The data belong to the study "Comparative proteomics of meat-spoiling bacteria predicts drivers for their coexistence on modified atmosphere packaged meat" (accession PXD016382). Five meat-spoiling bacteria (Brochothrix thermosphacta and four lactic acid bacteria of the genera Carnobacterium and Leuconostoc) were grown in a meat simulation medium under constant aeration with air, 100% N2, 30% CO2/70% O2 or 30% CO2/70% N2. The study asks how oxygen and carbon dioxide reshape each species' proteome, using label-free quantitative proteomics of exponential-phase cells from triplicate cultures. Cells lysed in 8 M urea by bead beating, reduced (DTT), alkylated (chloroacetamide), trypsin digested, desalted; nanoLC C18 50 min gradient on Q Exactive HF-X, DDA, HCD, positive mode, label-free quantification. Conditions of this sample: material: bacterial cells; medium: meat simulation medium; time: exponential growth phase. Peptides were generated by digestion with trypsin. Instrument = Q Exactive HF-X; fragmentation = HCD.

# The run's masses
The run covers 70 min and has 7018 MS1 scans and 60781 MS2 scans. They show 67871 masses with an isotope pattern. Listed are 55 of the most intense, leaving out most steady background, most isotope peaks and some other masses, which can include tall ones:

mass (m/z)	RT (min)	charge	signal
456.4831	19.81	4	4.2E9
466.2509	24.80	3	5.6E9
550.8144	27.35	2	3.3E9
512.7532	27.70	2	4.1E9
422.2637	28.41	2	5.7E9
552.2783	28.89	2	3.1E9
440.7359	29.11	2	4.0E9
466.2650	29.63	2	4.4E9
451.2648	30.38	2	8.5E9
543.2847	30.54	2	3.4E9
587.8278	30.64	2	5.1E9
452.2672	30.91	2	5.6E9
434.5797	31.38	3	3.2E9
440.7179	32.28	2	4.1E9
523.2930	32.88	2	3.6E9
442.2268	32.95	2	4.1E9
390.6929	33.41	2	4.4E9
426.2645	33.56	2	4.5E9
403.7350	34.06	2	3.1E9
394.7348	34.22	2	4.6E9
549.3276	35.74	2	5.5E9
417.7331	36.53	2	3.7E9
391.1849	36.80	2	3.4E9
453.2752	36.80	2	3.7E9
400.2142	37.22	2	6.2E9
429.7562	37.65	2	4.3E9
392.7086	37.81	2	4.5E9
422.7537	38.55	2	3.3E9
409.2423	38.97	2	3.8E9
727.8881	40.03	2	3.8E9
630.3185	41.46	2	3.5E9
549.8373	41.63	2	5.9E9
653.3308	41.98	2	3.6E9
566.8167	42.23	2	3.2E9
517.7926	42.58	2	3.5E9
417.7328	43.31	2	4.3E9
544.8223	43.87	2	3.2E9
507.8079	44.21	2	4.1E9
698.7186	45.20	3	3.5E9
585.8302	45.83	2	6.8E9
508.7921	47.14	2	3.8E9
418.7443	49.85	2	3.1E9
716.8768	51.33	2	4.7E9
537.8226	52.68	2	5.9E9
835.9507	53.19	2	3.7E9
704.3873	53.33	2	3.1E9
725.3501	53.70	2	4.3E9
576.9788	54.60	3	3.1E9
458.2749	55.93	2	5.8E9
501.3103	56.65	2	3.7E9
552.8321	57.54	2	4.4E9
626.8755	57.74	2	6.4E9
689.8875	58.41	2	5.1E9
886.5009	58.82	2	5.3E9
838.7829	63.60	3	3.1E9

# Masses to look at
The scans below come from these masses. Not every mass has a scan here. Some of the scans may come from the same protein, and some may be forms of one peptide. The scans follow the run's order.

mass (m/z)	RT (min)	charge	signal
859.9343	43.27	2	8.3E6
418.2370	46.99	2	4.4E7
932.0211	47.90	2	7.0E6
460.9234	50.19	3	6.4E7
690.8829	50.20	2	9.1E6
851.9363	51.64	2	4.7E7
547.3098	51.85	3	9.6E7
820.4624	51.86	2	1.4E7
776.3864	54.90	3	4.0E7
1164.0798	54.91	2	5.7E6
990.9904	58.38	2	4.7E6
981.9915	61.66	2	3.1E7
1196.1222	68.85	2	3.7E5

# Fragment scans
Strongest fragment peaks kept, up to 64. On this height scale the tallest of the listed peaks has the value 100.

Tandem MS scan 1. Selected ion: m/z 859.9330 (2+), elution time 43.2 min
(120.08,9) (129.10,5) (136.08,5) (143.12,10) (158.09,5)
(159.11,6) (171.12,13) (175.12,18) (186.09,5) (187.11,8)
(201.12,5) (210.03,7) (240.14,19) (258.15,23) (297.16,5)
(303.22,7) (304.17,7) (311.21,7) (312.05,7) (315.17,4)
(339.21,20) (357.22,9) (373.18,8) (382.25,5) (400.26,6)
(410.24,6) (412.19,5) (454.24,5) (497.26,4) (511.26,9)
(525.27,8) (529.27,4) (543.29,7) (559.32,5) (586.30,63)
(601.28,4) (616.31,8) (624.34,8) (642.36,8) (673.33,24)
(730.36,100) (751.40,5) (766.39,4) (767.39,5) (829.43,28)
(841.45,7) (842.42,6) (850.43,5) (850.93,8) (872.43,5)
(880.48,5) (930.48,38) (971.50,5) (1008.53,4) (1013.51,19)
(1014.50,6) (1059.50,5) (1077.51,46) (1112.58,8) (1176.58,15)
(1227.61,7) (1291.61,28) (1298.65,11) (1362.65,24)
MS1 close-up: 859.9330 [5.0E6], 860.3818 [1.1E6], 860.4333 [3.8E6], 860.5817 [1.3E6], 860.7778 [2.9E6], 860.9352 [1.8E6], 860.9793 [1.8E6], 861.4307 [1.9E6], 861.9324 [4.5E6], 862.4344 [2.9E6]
Peaks accounted for:
- y1 +R, 175.12
- y2 +E, 304.17
- y5 +PGQ, 586.30
- y6 +S, 673.33
- y7 +G, 730.36
- y8 +V, 829.43
- y9 +T, 930.48
- y10 +M[+15.9949], 1077.51
- y11 +V, 1176.58
- y12 +D, 1291.61
- y13 +A, 1362.65
- b2 +GI, 171.12
- b3 +S, 258.15
- b4 +V, 357.22
- b6 +AD, 543.29
- b7 +V, 642.36
- y1-17, 158.09
- y10-64, 1013.51
- y10-18, 1059.50
- y11-64, 1112.58
- y12-64, 1227.61
- y13-64, 1298.65
- b3-18, 240.14
- b4-18, 339.21
- b5-18, 410.24
- b6-18, 525.27
- b7-18, 624.34
- b9-18, 872.43
- b10-18, 971.50
- a2, 143.12
- parent-18^2, 850.93
- internal-SV-28, 159.11
- internal-GQ, 186.09
- internal-SV, 187.11
- internal-IS, 201.12
- internal-SVAD, 373.18
- internal-PGQE, 412.19
Leading candidate: GISVADVM[+15.9949]TVGSPGQER 99%
Source protein: 6-phospho-beta-glucosidase (KII88_03065, A0AB35FY45)

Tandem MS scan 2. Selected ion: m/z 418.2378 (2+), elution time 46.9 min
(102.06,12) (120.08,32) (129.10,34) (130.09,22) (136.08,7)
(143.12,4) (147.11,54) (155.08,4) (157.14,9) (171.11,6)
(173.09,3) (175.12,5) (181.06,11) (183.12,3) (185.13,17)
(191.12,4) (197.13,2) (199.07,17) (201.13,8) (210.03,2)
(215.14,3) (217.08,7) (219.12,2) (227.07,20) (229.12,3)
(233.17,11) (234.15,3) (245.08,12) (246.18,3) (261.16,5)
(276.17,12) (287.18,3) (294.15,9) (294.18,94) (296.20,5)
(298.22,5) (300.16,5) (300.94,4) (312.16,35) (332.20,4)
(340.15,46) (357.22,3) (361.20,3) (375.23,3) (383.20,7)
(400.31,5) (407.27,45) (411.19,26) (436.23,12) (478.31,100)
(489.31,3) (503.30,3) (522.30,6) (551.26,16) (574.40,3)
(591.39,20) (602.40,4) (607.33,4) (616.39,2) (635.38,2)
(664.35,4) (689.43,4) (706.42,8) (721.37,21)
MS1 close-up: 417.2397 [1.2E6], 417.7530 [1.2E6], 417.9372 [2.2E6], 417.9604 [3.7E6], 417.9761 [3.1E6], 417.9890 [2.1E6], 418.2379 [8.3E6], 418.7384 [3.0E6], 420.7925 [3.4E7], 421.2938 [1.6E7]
Peaks accounted for:
- y1 +K, 147.11
- y2 +F, 294.18
- y3 +L, 407.27
- y4 +A, 478.31
- y5 +I, 591.39
- y5^2, 296.20
- y6 +D, 706.42
- b2 +ED, 245.08
- y1-18, 129.10
- y1-17, 130.09
- y2-18, 276.17
- b2-18, 227.07
- b3-18, 340.15
- b4-18, 411.19
- a1, 102.06
- a2, 217.08
- internal-IA-28, 157.14
- internal-IA, 185.13
- internal-DI-28, 201.13
- internal-DI, 229.12
- internal-LF-28, 233.17
- internal-LF, 261.16
- internal-IAL, 298.22
- internal-DIA, 300.16
- internal-ALF, 332.20
- imm. F, 120.08
Leading candidate: EDIALFK 99%
Source protein: 6-phospho-beta-glucosidase (KII88_03065, A0AB35FY45)

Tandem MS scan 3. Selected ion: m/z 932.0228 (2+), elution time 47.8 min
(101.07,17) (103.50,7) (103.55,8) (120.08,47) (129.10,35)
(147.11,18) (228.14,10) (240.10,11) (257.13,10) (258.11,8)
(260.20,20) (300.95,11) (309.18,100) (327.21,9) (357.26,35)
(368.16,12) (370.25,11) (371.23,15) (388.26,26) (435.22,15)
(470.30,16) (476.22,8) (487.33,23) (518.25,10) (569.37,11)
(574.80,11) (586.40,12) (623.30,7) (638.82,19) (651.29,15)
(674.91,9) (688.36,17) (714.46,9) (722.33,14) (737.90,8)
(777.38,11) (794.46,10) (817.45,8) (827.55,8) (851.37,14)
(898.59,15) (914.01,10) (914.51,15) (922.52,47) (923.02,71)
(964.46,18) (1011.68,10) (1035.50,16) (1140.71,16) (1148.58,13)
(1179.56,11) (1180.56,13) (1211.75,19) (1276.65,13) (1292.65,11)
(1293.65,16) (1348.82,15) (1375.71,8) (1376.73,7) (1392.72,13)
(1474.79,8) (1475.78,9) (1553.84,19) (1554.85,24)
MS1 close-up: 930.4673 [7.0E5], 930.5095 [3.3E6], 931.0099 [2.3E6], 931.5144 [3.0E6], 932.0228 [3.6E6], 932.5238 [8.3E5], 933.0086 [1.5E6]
Peaks accounted for:
- y1 +K, 147.11
- y2 +I, 260.20
- y3 +Q, 388.26
- y4 +V, 487.33
- y5 +V, 586.40
- y6 +Q, 714.46
- y7 +L, 827.55
- y8 +A, 898.59
- y9 +I, 1011.68
- y10 +E, 1140.71
- y11 +A, 1211.75
- y12 +H, 1348.82
- y12^2, 674.91
- b2 +EQ, 258.11
- b5 +QQH, 651.29
- b6 +A, 722.33
- b7 +E, 851.37
- b8 +I, 964.46
- b9 +A, 1035.50
- b9^2, 518.25
- b10 +L, 1148.58
- b10^2, 574.80
- b11 +Q, 1276.65
- b11^2, 638.82
- b12 +V, 1375.71
- b12^2, 688.36
- b13 +V, 1474.79
- b13^2, 737.90
- y1-18, 129.10
- y3-18, 370.25
- y3-17, 371.23
- y4-17, 470.30
- y5-17, 569.37
- y14-17^2, 794.46
- b2-18, 240.10
- b3-18, 368.16
- a5, 623.30
- parent-18^2, 922.52
- parent-17^2, 923.02
- internal-QV, 228.14
- internal-QQ, 257.13
- internal-QVV, 327.21
- imm. Q, 101.07
- b13 13C, 1475.78
Leading candidate: EQQQHAEIALQVVQIK picked at isotope +1 99%
Source protein: Phosphoenolpyruvate carboxylase (ppcA, A0AB35G241)

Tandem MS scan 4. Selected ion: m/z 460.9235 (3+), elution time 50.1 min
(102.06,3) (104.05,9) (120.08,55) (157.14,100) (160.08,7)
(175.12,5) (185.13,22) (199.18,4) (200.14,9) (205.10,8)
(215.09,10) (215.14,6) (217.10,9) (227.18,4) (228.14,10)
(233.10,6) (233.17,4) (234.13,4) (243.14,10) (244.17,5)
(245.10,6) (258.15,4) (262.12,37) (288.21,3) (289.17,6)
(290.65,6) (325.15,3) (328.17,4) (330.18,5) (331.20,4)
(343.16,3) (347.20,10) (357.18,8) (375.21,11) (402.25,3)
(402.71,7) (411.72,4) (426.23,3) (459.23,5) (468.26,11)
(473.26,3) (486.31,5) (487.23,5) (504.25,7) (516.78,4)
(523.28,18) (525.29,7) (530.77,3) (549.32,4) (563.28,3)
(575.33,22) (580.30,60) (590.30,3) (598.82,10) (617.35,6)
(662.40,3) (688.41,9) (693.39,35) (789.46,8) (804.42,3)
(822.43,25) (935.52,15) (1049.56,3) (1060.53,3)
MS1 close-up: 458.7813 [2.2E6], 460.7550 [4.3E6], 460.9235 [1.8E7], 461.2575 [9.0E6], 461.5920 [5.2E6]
Peaks accounted for:
- y1 +R, 175.12
- y2 +N, 289.17
- y3 +H, 426.23
- y4 +P, 523.28
- y5 +G, 580.30
- y5^2, 290.65
- y6 +I, 693.39
- y6^2, 347.20
- y7 +E, 822.43
- y7^2, 411.72
- y8 +L, 935.52
- y8^2, 468.26
- y9 +N, 1049.56
- y9^2, 525.29
- y10^2 +F, 598.82
- b2 +AI, 185.13
- y3-17^2, 205.10
- y5-17, 563.28
- y7-18, 804.42
- y7-18^2, 402.71
- y9-17^2, 516.78
- a2, 157.14
- internal-NL-28, 200.14
- internal-LE-28, 215.14
- internal-NL, 228.14
- internal-FN-28, 234.13
- internal-LE, 243.14
- internal-FN, 262.12
- internal-NLE, 357.18
- internal-IFN, 375.21
- internal-FNLE, 504.25
- imm. E, 102.06
- imm. F, 120.08
Leading candidate: AIFNLEIGPHNR 99%
Source protein: Phosphoenolpyruvate carboxylase (ppcA, A0AB35G241)

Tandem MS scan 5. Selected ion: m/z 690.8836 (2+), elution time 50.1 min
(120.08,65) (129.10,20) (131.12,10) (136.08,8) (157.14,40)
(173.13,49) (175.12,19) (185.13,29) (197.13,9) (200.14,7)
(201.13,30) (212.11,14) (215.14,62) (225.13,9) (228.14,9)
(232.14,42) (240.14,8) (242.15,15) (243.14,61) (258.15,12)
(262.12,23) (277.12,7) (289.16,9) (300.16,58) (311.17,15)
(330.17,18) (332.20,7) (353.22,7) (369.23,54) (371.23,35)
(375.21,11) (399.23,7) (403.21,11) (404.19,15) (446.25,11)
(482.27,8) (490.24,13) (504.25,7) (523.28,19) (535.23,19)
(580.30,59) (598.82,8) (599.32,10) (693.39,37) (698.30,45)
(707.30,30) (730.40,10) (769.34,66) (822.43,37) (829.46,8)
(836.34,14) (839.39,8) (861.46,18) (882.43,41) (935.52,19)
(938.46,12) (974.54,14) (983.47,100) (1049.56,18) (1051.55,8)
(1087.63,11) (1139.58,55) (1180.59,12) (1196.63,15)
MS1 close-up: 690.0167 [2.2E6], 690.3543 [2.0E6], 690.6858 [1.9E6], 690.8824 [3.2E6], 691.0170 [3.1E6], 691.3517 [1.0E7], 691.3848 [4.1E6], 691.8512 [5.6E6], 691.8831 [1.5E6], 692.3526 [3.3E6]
The same neutral mass as scan 4, at another charge and at about the same time. Shared peaks include scan 4's y2, y4, y5, y6, y7, y8, y9 and y10^2.
Peaks accounted for:
- y1 +R, 175.12
- y2 +N, 289.16
- y4 +PH, 523.28
- y5 +G, 580.30
- y6 +I, 693.39
- y7 +E, 822.43
- y8 +L, 935.52
- y9 +N, 1049.56
- y10 +F, 1196.63
- y10^2, 598.82
- b2 +AI, 185.13
- b3 +F, 332.20
- b4 +N, 446.25
- y7-17^2, 403.21
- a2, 157.14
- internal-EIG, 300.16
- internal-IFN, 375.21
- internal-FNLE, 504.25
- imm. F, 120.08
- y10^2 13C, 599.32
Leading candidate: AIFNLEIGPHNR 99%
Source protein: Phosphoenolpyruvate carboxylase (ppcA, A0AB35G241)
Apparently also in the isolation window: TVEIVEDATFEK, 2+, precursor 690.85. Ions: b2 201.13, b3 330.17, y7 839.39, y8 938.46, y9 1051.55, y10 1180.59

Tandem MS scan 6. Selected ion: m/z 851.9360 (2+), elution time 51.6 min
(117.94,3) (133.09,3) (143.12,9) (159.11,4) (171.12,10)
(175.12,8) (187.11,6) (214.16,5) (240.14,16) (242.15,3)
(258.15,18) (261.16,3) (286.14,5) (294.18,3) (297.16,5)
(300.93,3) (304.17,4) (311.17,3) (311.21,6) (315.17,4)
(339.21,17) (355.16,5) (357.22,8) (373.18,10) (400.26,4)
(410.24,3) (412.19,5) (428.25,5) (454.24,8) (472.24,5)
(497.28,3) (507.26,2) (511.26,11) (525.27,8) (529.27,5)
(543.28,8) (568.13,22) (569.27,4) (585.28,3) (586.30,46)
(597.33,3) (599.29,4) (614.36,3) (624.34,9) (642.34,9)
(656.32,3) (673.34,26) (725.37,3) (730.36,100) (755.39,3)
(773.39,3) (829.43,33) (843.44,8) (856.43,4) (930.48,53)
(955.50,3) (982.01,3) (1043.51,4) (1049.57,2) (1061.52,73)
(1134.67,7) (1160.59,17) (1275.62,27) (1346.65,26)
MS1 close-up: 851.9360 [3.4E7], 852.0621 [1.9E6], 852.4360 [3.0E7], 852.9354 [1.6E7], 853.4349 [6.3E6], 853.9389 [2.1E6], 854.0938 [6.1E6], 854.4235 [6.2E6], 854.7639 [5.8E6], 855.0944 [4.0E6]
Compared with scan 1, the neutral mass is about 15.99 Da lighter. Shared peaks include scan 1's b6, y1, y2, y5, y6, y7, y8 and y9. Shifted by that mass: scan 1's y10 to 1061.52, y11 to 1160.59, y12 to 1275.62, y13 to 1346.65.
Peaks accounted for:
- y1 +R, 175.12
- y2 +E, 304.17
- y5 +PGQ, 586.30
- y6 +S, 673.34
- y7 +G, 730.36
- y8 +V, 829.43
- y9 +T, 930.48
- y10 +M, 1061.52
- y11 +V, 1160.59
- y12 +D, 1275.62
- y13 +A, 1346.65
- b2 +GI, 171.12
- b3 +S, 258.15
- b4 +V, 357.22
- b5 +A, 428.25
- b6 +D, 543.28
- b8 +VM, 773.39
- y5-17, 569.27
- y10-18, 1043.51
- b3-18, 240.14
- b4-18, 339.21
- b5-18, 410.24
- b6-18, 525.27
- b7-18, 624.34
- b8-18, 755.39
- b9-18, 856.43
- b10-18, 955.50
- a2, 143.12
- a5, 400.26
- internal-SV-28, 159.11
- internal-SV, 187.11
- internal-VAD, 286.14
- internal-SVAD, 373.18
- internal-PGQE, 412.19
Leading candidate: GISVADVMTVGSPGQER 99%
Source protein: 6-phospho-beta-glucosidase (KII88_03065, A0AB35FY45)

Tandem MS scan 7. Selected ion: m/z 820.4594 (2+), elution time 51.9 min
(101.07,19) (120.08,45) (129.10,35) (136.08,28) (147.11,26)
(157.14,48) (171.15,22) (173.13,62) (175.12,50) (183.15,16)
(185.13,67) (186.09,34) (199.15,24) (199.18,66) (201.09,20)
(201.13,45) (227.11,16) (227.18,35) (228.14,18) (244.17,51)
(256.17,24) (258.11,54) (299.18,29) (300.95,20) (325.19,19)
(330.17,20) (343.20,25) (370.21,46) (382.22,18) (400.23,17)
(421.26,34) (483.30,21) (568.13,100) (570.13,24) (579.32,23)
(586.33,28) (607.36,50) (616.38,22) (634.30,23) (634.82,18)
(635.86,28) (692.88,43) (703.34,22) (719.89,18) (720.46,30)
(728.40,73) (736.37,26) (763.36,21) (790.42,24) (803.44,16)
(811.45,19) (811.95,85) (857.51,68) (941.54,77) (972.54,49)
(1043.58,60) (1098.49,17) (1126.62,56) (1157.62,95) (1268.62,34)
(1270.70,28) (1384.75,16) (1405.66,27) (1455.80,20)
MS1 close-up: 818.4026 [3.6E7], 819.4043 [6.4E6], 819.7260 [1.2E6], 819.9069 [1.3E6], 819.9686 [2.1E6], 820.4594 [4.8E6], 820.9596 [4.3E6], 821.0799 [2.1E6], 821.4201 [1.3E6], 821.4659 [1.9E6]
Peaks accounted for:
- y1 +R, 175.12
- y3 +FV, 421.26
- y5 +SV, 607.36
- y7 +HL, 857.51
- y8 +D, 972.54
- y9 +A, 1043.58
- y10 +N, 1157.62
- y10^2, 579.32
- y11 +L, 1270.70
- y11^2, 635.86
- y12 +N, 1384.75
- y12^2, 692.88
- y13 +A, 1455.80
- y13^2, 728.40
- b2 +AL, 185.13
- b3 +A, 256.17
- b4 +N, 370.21
- b5 +L, 483.30
- y13-17^2, 719.89
- a2, 157.14
- parent-18^2, 811.45
- parent-17^2, 811.95
- internal-LS-28, 173.13
- internal-AN, 186.09
- internal-LS, 201.13
- internal-NL, 228.14
- internal-LAN, 299.18
- imm. F, 120.08
Leading candidate: ALANLNADHLSVFVR 99%
Source protein: Phosphoenolpyruvate carboxylase (ppcA, A0AB35G241)
Apparently also in the isolation window: VVNSLGQPIDGLGEIK, 2+, precursor 819.97. Ions: y1 147.11, b2 199.15, b4 400.23, y6 616.38, y9 941.54, y11 1126.62

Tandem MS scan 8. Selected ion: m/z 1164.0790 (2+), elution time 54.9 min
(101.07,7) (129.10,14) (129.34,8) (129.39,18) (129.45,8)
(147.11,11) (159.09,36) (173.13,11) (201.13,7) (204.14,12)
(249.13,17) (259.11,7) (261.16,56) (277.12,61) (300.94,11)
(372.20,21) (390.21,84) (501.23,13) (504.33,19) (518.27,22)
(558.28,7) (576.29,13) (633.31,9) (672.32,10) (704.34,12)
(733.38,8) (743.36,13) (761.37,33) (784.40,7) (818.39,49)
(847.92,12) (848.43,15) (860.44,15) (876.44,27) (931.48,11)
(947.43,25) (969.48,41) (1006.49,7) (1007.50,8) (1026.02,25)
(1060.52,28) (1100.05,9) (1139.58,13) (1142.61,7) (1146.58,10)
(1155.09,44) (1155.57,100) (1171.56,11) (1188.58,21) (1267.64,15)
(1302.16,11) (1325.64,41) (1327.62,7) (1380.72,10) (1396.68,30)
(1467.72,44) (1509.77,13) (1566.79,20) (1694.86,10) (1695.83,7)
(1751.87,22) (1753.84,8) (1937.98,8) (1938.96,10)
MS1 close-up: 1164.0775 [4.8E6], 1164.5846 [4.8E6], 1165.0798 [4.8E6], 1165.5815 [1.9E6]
Peaks accounted for:
- y1 +K, 147.11
- y2 +G, 204.14
- y3 +G, 261.16
- y5 +QE, 518.27
- y6 +W, 704.34
- y8 +GG, 818.39
- y9 +E, 947.43
- y10 +L, 1060.52
- y11 +Q, 1188.58
- y12 +H, 1325.64
- y13 +A, 1396.68
- y14 +A, 1467.72
- y17^2 +GAV, 847.92
- y18 +G, 1751.87
- y18^2, 876.44
- y20^2 +LW, 1026.02
- b2 +EF, 277.12
- b3 +L, 390.21
- b4 +W, 576.29
- b5 +G, 633.31
- b7 +GA, 761.37
- b8 +V, 860.44
- b9 +A, 931.48
- b11 +AH, 1139.58
- b12 +Q, 1267.64
- b13 +L, 1380.72
- b14 +E, 1509.77
- b15 +G, 1566.79
- b18^2 +GWQ, 969.48
- y1-18, 129.10
- y5-17, 501.23
- y11-17, 1171.56
- b2-18, 259.11
- b3-18, 372.20
- b4-18, 558.28
- b6-18, 672.32
- b7-18, 743.36
- a2, 249.13
- a7, 733.38
- parent-17^2, 1155.57
- imm. Q, 101.07
- imm. W, 159.09
- y17^2 13C, 848.43
Leading candidate: EFLWGGAVAAHQLEGGWQEGGK 99%
Source protein: 6-phospho-beta-glucosidase (KII88_03065, A0AB35FY45)

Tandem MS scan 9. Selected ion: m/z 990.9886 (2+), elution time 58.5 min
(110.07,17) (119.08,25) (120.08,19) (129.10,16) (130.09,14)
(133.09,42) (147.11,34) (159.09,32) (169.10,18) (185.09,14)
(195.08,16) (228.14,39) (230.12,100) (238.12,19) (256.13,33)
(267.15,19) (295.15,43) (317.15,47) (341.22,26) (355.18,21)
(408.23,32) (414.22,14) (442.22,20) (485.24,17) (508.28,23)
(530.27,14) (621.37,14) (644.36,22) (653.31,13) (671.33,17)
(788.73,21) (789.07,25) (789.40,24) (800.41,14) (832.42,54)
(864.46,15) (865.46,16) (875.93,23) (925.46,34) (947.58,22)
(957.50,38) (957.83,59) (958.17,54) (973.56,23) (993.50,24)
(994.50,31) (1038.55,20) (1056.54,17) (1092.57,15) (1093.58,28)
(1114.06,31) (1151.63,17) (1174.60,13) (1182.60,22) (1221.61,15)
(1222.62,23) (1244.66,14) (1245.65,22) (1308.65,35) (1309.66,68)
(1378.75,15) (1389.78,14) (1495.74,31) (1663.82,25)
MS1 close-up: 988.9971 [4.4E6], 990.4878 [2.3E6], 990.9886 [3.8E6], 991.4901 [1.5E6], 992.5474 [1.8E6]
Peaks accounted for:
- y1 +K, 147.11
- y4 +M[+15.9949]TL, 508.28
- y5 +I, 621.37
- y7 +QD, 864.46
- y8 +E, 993.50
- y9 +V, 1092.57
- y10 +E, 1221.61
- y11 +S, 1308.65
- b2 +TQ, 230.12
- b3 +S, 317.15
- b5 +PA, 485.24
- b6 +W, 671.33
- y1-18, 129.10
- y1-17, 130.09
- b6-18, 653.31
- internal-SPA-18, 238.12
- internal-SPA, 256.13
- internal-PAW, 355.18
- internal-SPAW, 442.22
- imm. W, 159.09
- y7 13C, 865.46
- y8 13C, 994.50
- y9 13C, 1093.58
- y10 13C, 1222.62
- y11 13C, 1309.66
Leading candidate: TQSPAWSEVEQDIM[+15.9949]TLK picked at isotope +2 98%
Source protein: Phosphoenolpyruvate carboxylase (ppcA, A0AB35G241)

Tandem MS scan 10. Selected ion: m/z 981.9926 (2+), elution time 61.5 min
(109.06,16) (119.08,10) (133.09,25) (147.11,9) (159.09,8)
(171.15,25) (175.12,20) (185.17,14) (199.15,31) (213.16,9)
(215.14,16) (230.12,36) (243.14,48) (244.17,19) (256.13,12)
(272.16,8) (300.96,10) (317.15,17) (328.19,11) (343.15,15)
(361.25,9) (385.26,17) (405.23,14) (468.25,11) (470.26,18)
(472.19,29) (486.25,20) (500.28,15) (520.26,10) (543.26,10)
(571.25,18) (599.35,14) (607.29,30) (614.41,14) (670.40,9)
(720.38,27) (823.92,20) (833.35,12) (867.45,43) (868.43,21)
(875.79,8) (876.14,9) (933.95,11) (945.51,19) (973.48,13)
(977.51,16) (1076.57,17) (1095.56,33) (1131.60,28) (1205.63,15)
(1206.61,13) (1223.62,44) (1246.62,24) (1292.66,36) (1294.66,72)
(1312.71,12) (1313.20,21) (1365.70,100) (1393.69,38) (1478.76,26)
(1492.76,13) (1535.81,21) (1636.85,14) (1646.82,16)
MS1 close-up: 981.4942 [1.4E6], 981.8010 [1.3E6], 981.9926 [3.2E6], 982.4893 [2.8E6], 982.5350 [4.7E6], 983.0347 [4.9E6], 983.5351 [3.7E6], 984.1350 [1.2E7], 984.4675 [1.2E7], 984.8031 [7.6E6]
Peaks accounted for:
- y1 +K, 147.11
- y3 +TL, 361.25
- y8, 977.51
- y9 +V, 1076.57
- y10 +E, 1205.63
- y11 +S, 1292.66
- y14 +PAW, 1646.82
- y14^2, 823.92
- b2 +TQ, 230.12
- b3 +S, 317.15
- parent-17^2, 973.48
- imm. W, 159.09
Leading candidate: TQSPAWSEVEQDIMTLK 99%
Source protein: Phosphoenolpyruvate carboxylase (ppcA, A0AB35G241)
Apparently also in the isolation window: VVETGIAAQDLFLSDMVR, 2+, precursor 982.52. Ions: y1 175.12, b2 199.15, b3 328.19, y3 405.23, y4 520.26, b6 599.35, y5 607.29, y6 720.38, y7 867.45, y9 1095.56, y10 1223.62, y11 1294.66, y12 1365.70, y14 1535.81, y15 1636.85

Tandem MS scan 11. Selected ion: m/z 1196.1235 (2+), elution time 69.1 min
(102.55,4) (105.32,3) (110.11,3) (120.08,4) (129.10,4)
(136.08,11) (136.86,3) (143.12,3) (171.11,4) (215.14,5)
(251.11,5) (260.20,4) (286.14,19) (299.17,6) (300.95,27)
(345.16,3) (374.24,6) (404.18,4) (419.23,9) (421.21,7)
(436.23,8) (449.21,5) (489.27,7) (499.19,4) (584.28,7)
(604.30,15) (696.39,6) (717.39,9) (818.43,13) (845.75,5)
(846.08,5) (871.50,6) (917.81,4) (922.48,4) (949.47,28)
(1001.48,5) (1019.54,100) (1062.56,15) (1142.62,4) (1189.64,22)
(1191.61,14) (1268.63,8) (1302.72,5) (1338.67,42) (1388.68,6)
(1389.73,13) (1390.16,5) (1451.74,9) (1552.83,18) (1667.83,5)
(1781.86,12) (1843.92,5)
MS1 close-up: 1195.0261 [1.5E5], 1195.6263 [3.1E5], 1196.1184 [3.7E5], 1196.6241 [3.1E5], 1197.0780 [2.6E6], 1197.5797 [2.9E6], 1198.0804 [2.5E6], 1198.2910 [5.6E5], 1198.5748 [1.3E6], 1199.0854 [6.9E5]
Peaks accounted for:
- y4, 436.23
- y6 +FI, 696.39
- y8 +PE, 922.48
- y9 +P, 1019.54
- y11 +GI, 1189.64
- y12 +I, 1302.72
- y13 +S, 1389.73
- y14 +Y, 1552.83
- y17 +GSF, 1843.92
- b3 +AIN, 299.17
- b6 +FTG, 604.30
- b9 +SFY, 1001.48
- b14-17, 1451.74
- internal-IG-28, 143.12
- internal-IG, 171.11
- imm. F, 120.08
- imm. Y, 136.08
Leading candidate: AINFTGSFYSIGIPPEFIGFGR picked at isotope +1 98%
Source protein: Phosphoenolpyruvate carboxylase (ppcA, A0AB35G241)

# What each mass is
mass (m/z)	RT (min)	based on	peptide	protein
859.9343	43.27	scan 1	GISVADVM[+15.9949]TVGSPGQER	6-phospho-beta-glucosidase (A0AB35FY45)
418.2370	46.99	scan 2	EDIALFK	6-phospho-beta-glucosidase (A0AB35FY45)
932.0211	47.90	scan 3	EQQQHAEIALQVVQIK picked at isotope +1	ppcA
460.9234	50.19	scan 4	AIFNLEIGPHNR	ppcA
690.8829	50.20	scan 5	AIFNLEIGPHNR	ppcA
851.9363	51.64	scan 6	GISVADVMTVGSPGQER	6-phospho-beta-glucosidase (A0AB35FY45)
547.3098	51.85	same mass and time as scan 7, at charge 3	ALANLNADHLSVFVR	ppcA
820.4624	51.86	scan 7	ALANLNADHLSVFVR	ppcA
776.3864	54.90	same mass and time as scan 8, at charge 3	EFLWGGAVAAHQLEGGWQEGGK	6-phospho-beta-glucosidase (A0AB35FY45)
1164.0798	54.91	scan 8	EFLWGGAVAAHQLEGGWQEGGK	6-phospho-beta-glucosidase (A0AB35FY45)
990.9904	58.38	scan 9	TQSPAWSEVEQDIM[+15.9949]TLK picked at isotope +2	ppcA
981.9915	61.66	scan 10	TQSPAWSEVEQDIMTLK	ppcA
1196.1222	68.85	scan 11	AINFTGSFYSIGIPPEFIGFGR picked at isotope +1	ppcA

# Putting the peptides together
- Scans 1, 2, 6 and 8: 3 peptides of 6-phospho-beta-glucosidase (KII88_03065, A0AB35FY45). These scans cover residues 8-46 and 72-78 of its 478 residues.
- Scans 3, 4, 5, 7, 9, 10 and 11: 5 peptides of Phosphoenolpyruvate carboxylase (ppcA, A0AB35G241). These scans cover residues 377-413 and 439-483 of its 505 residues.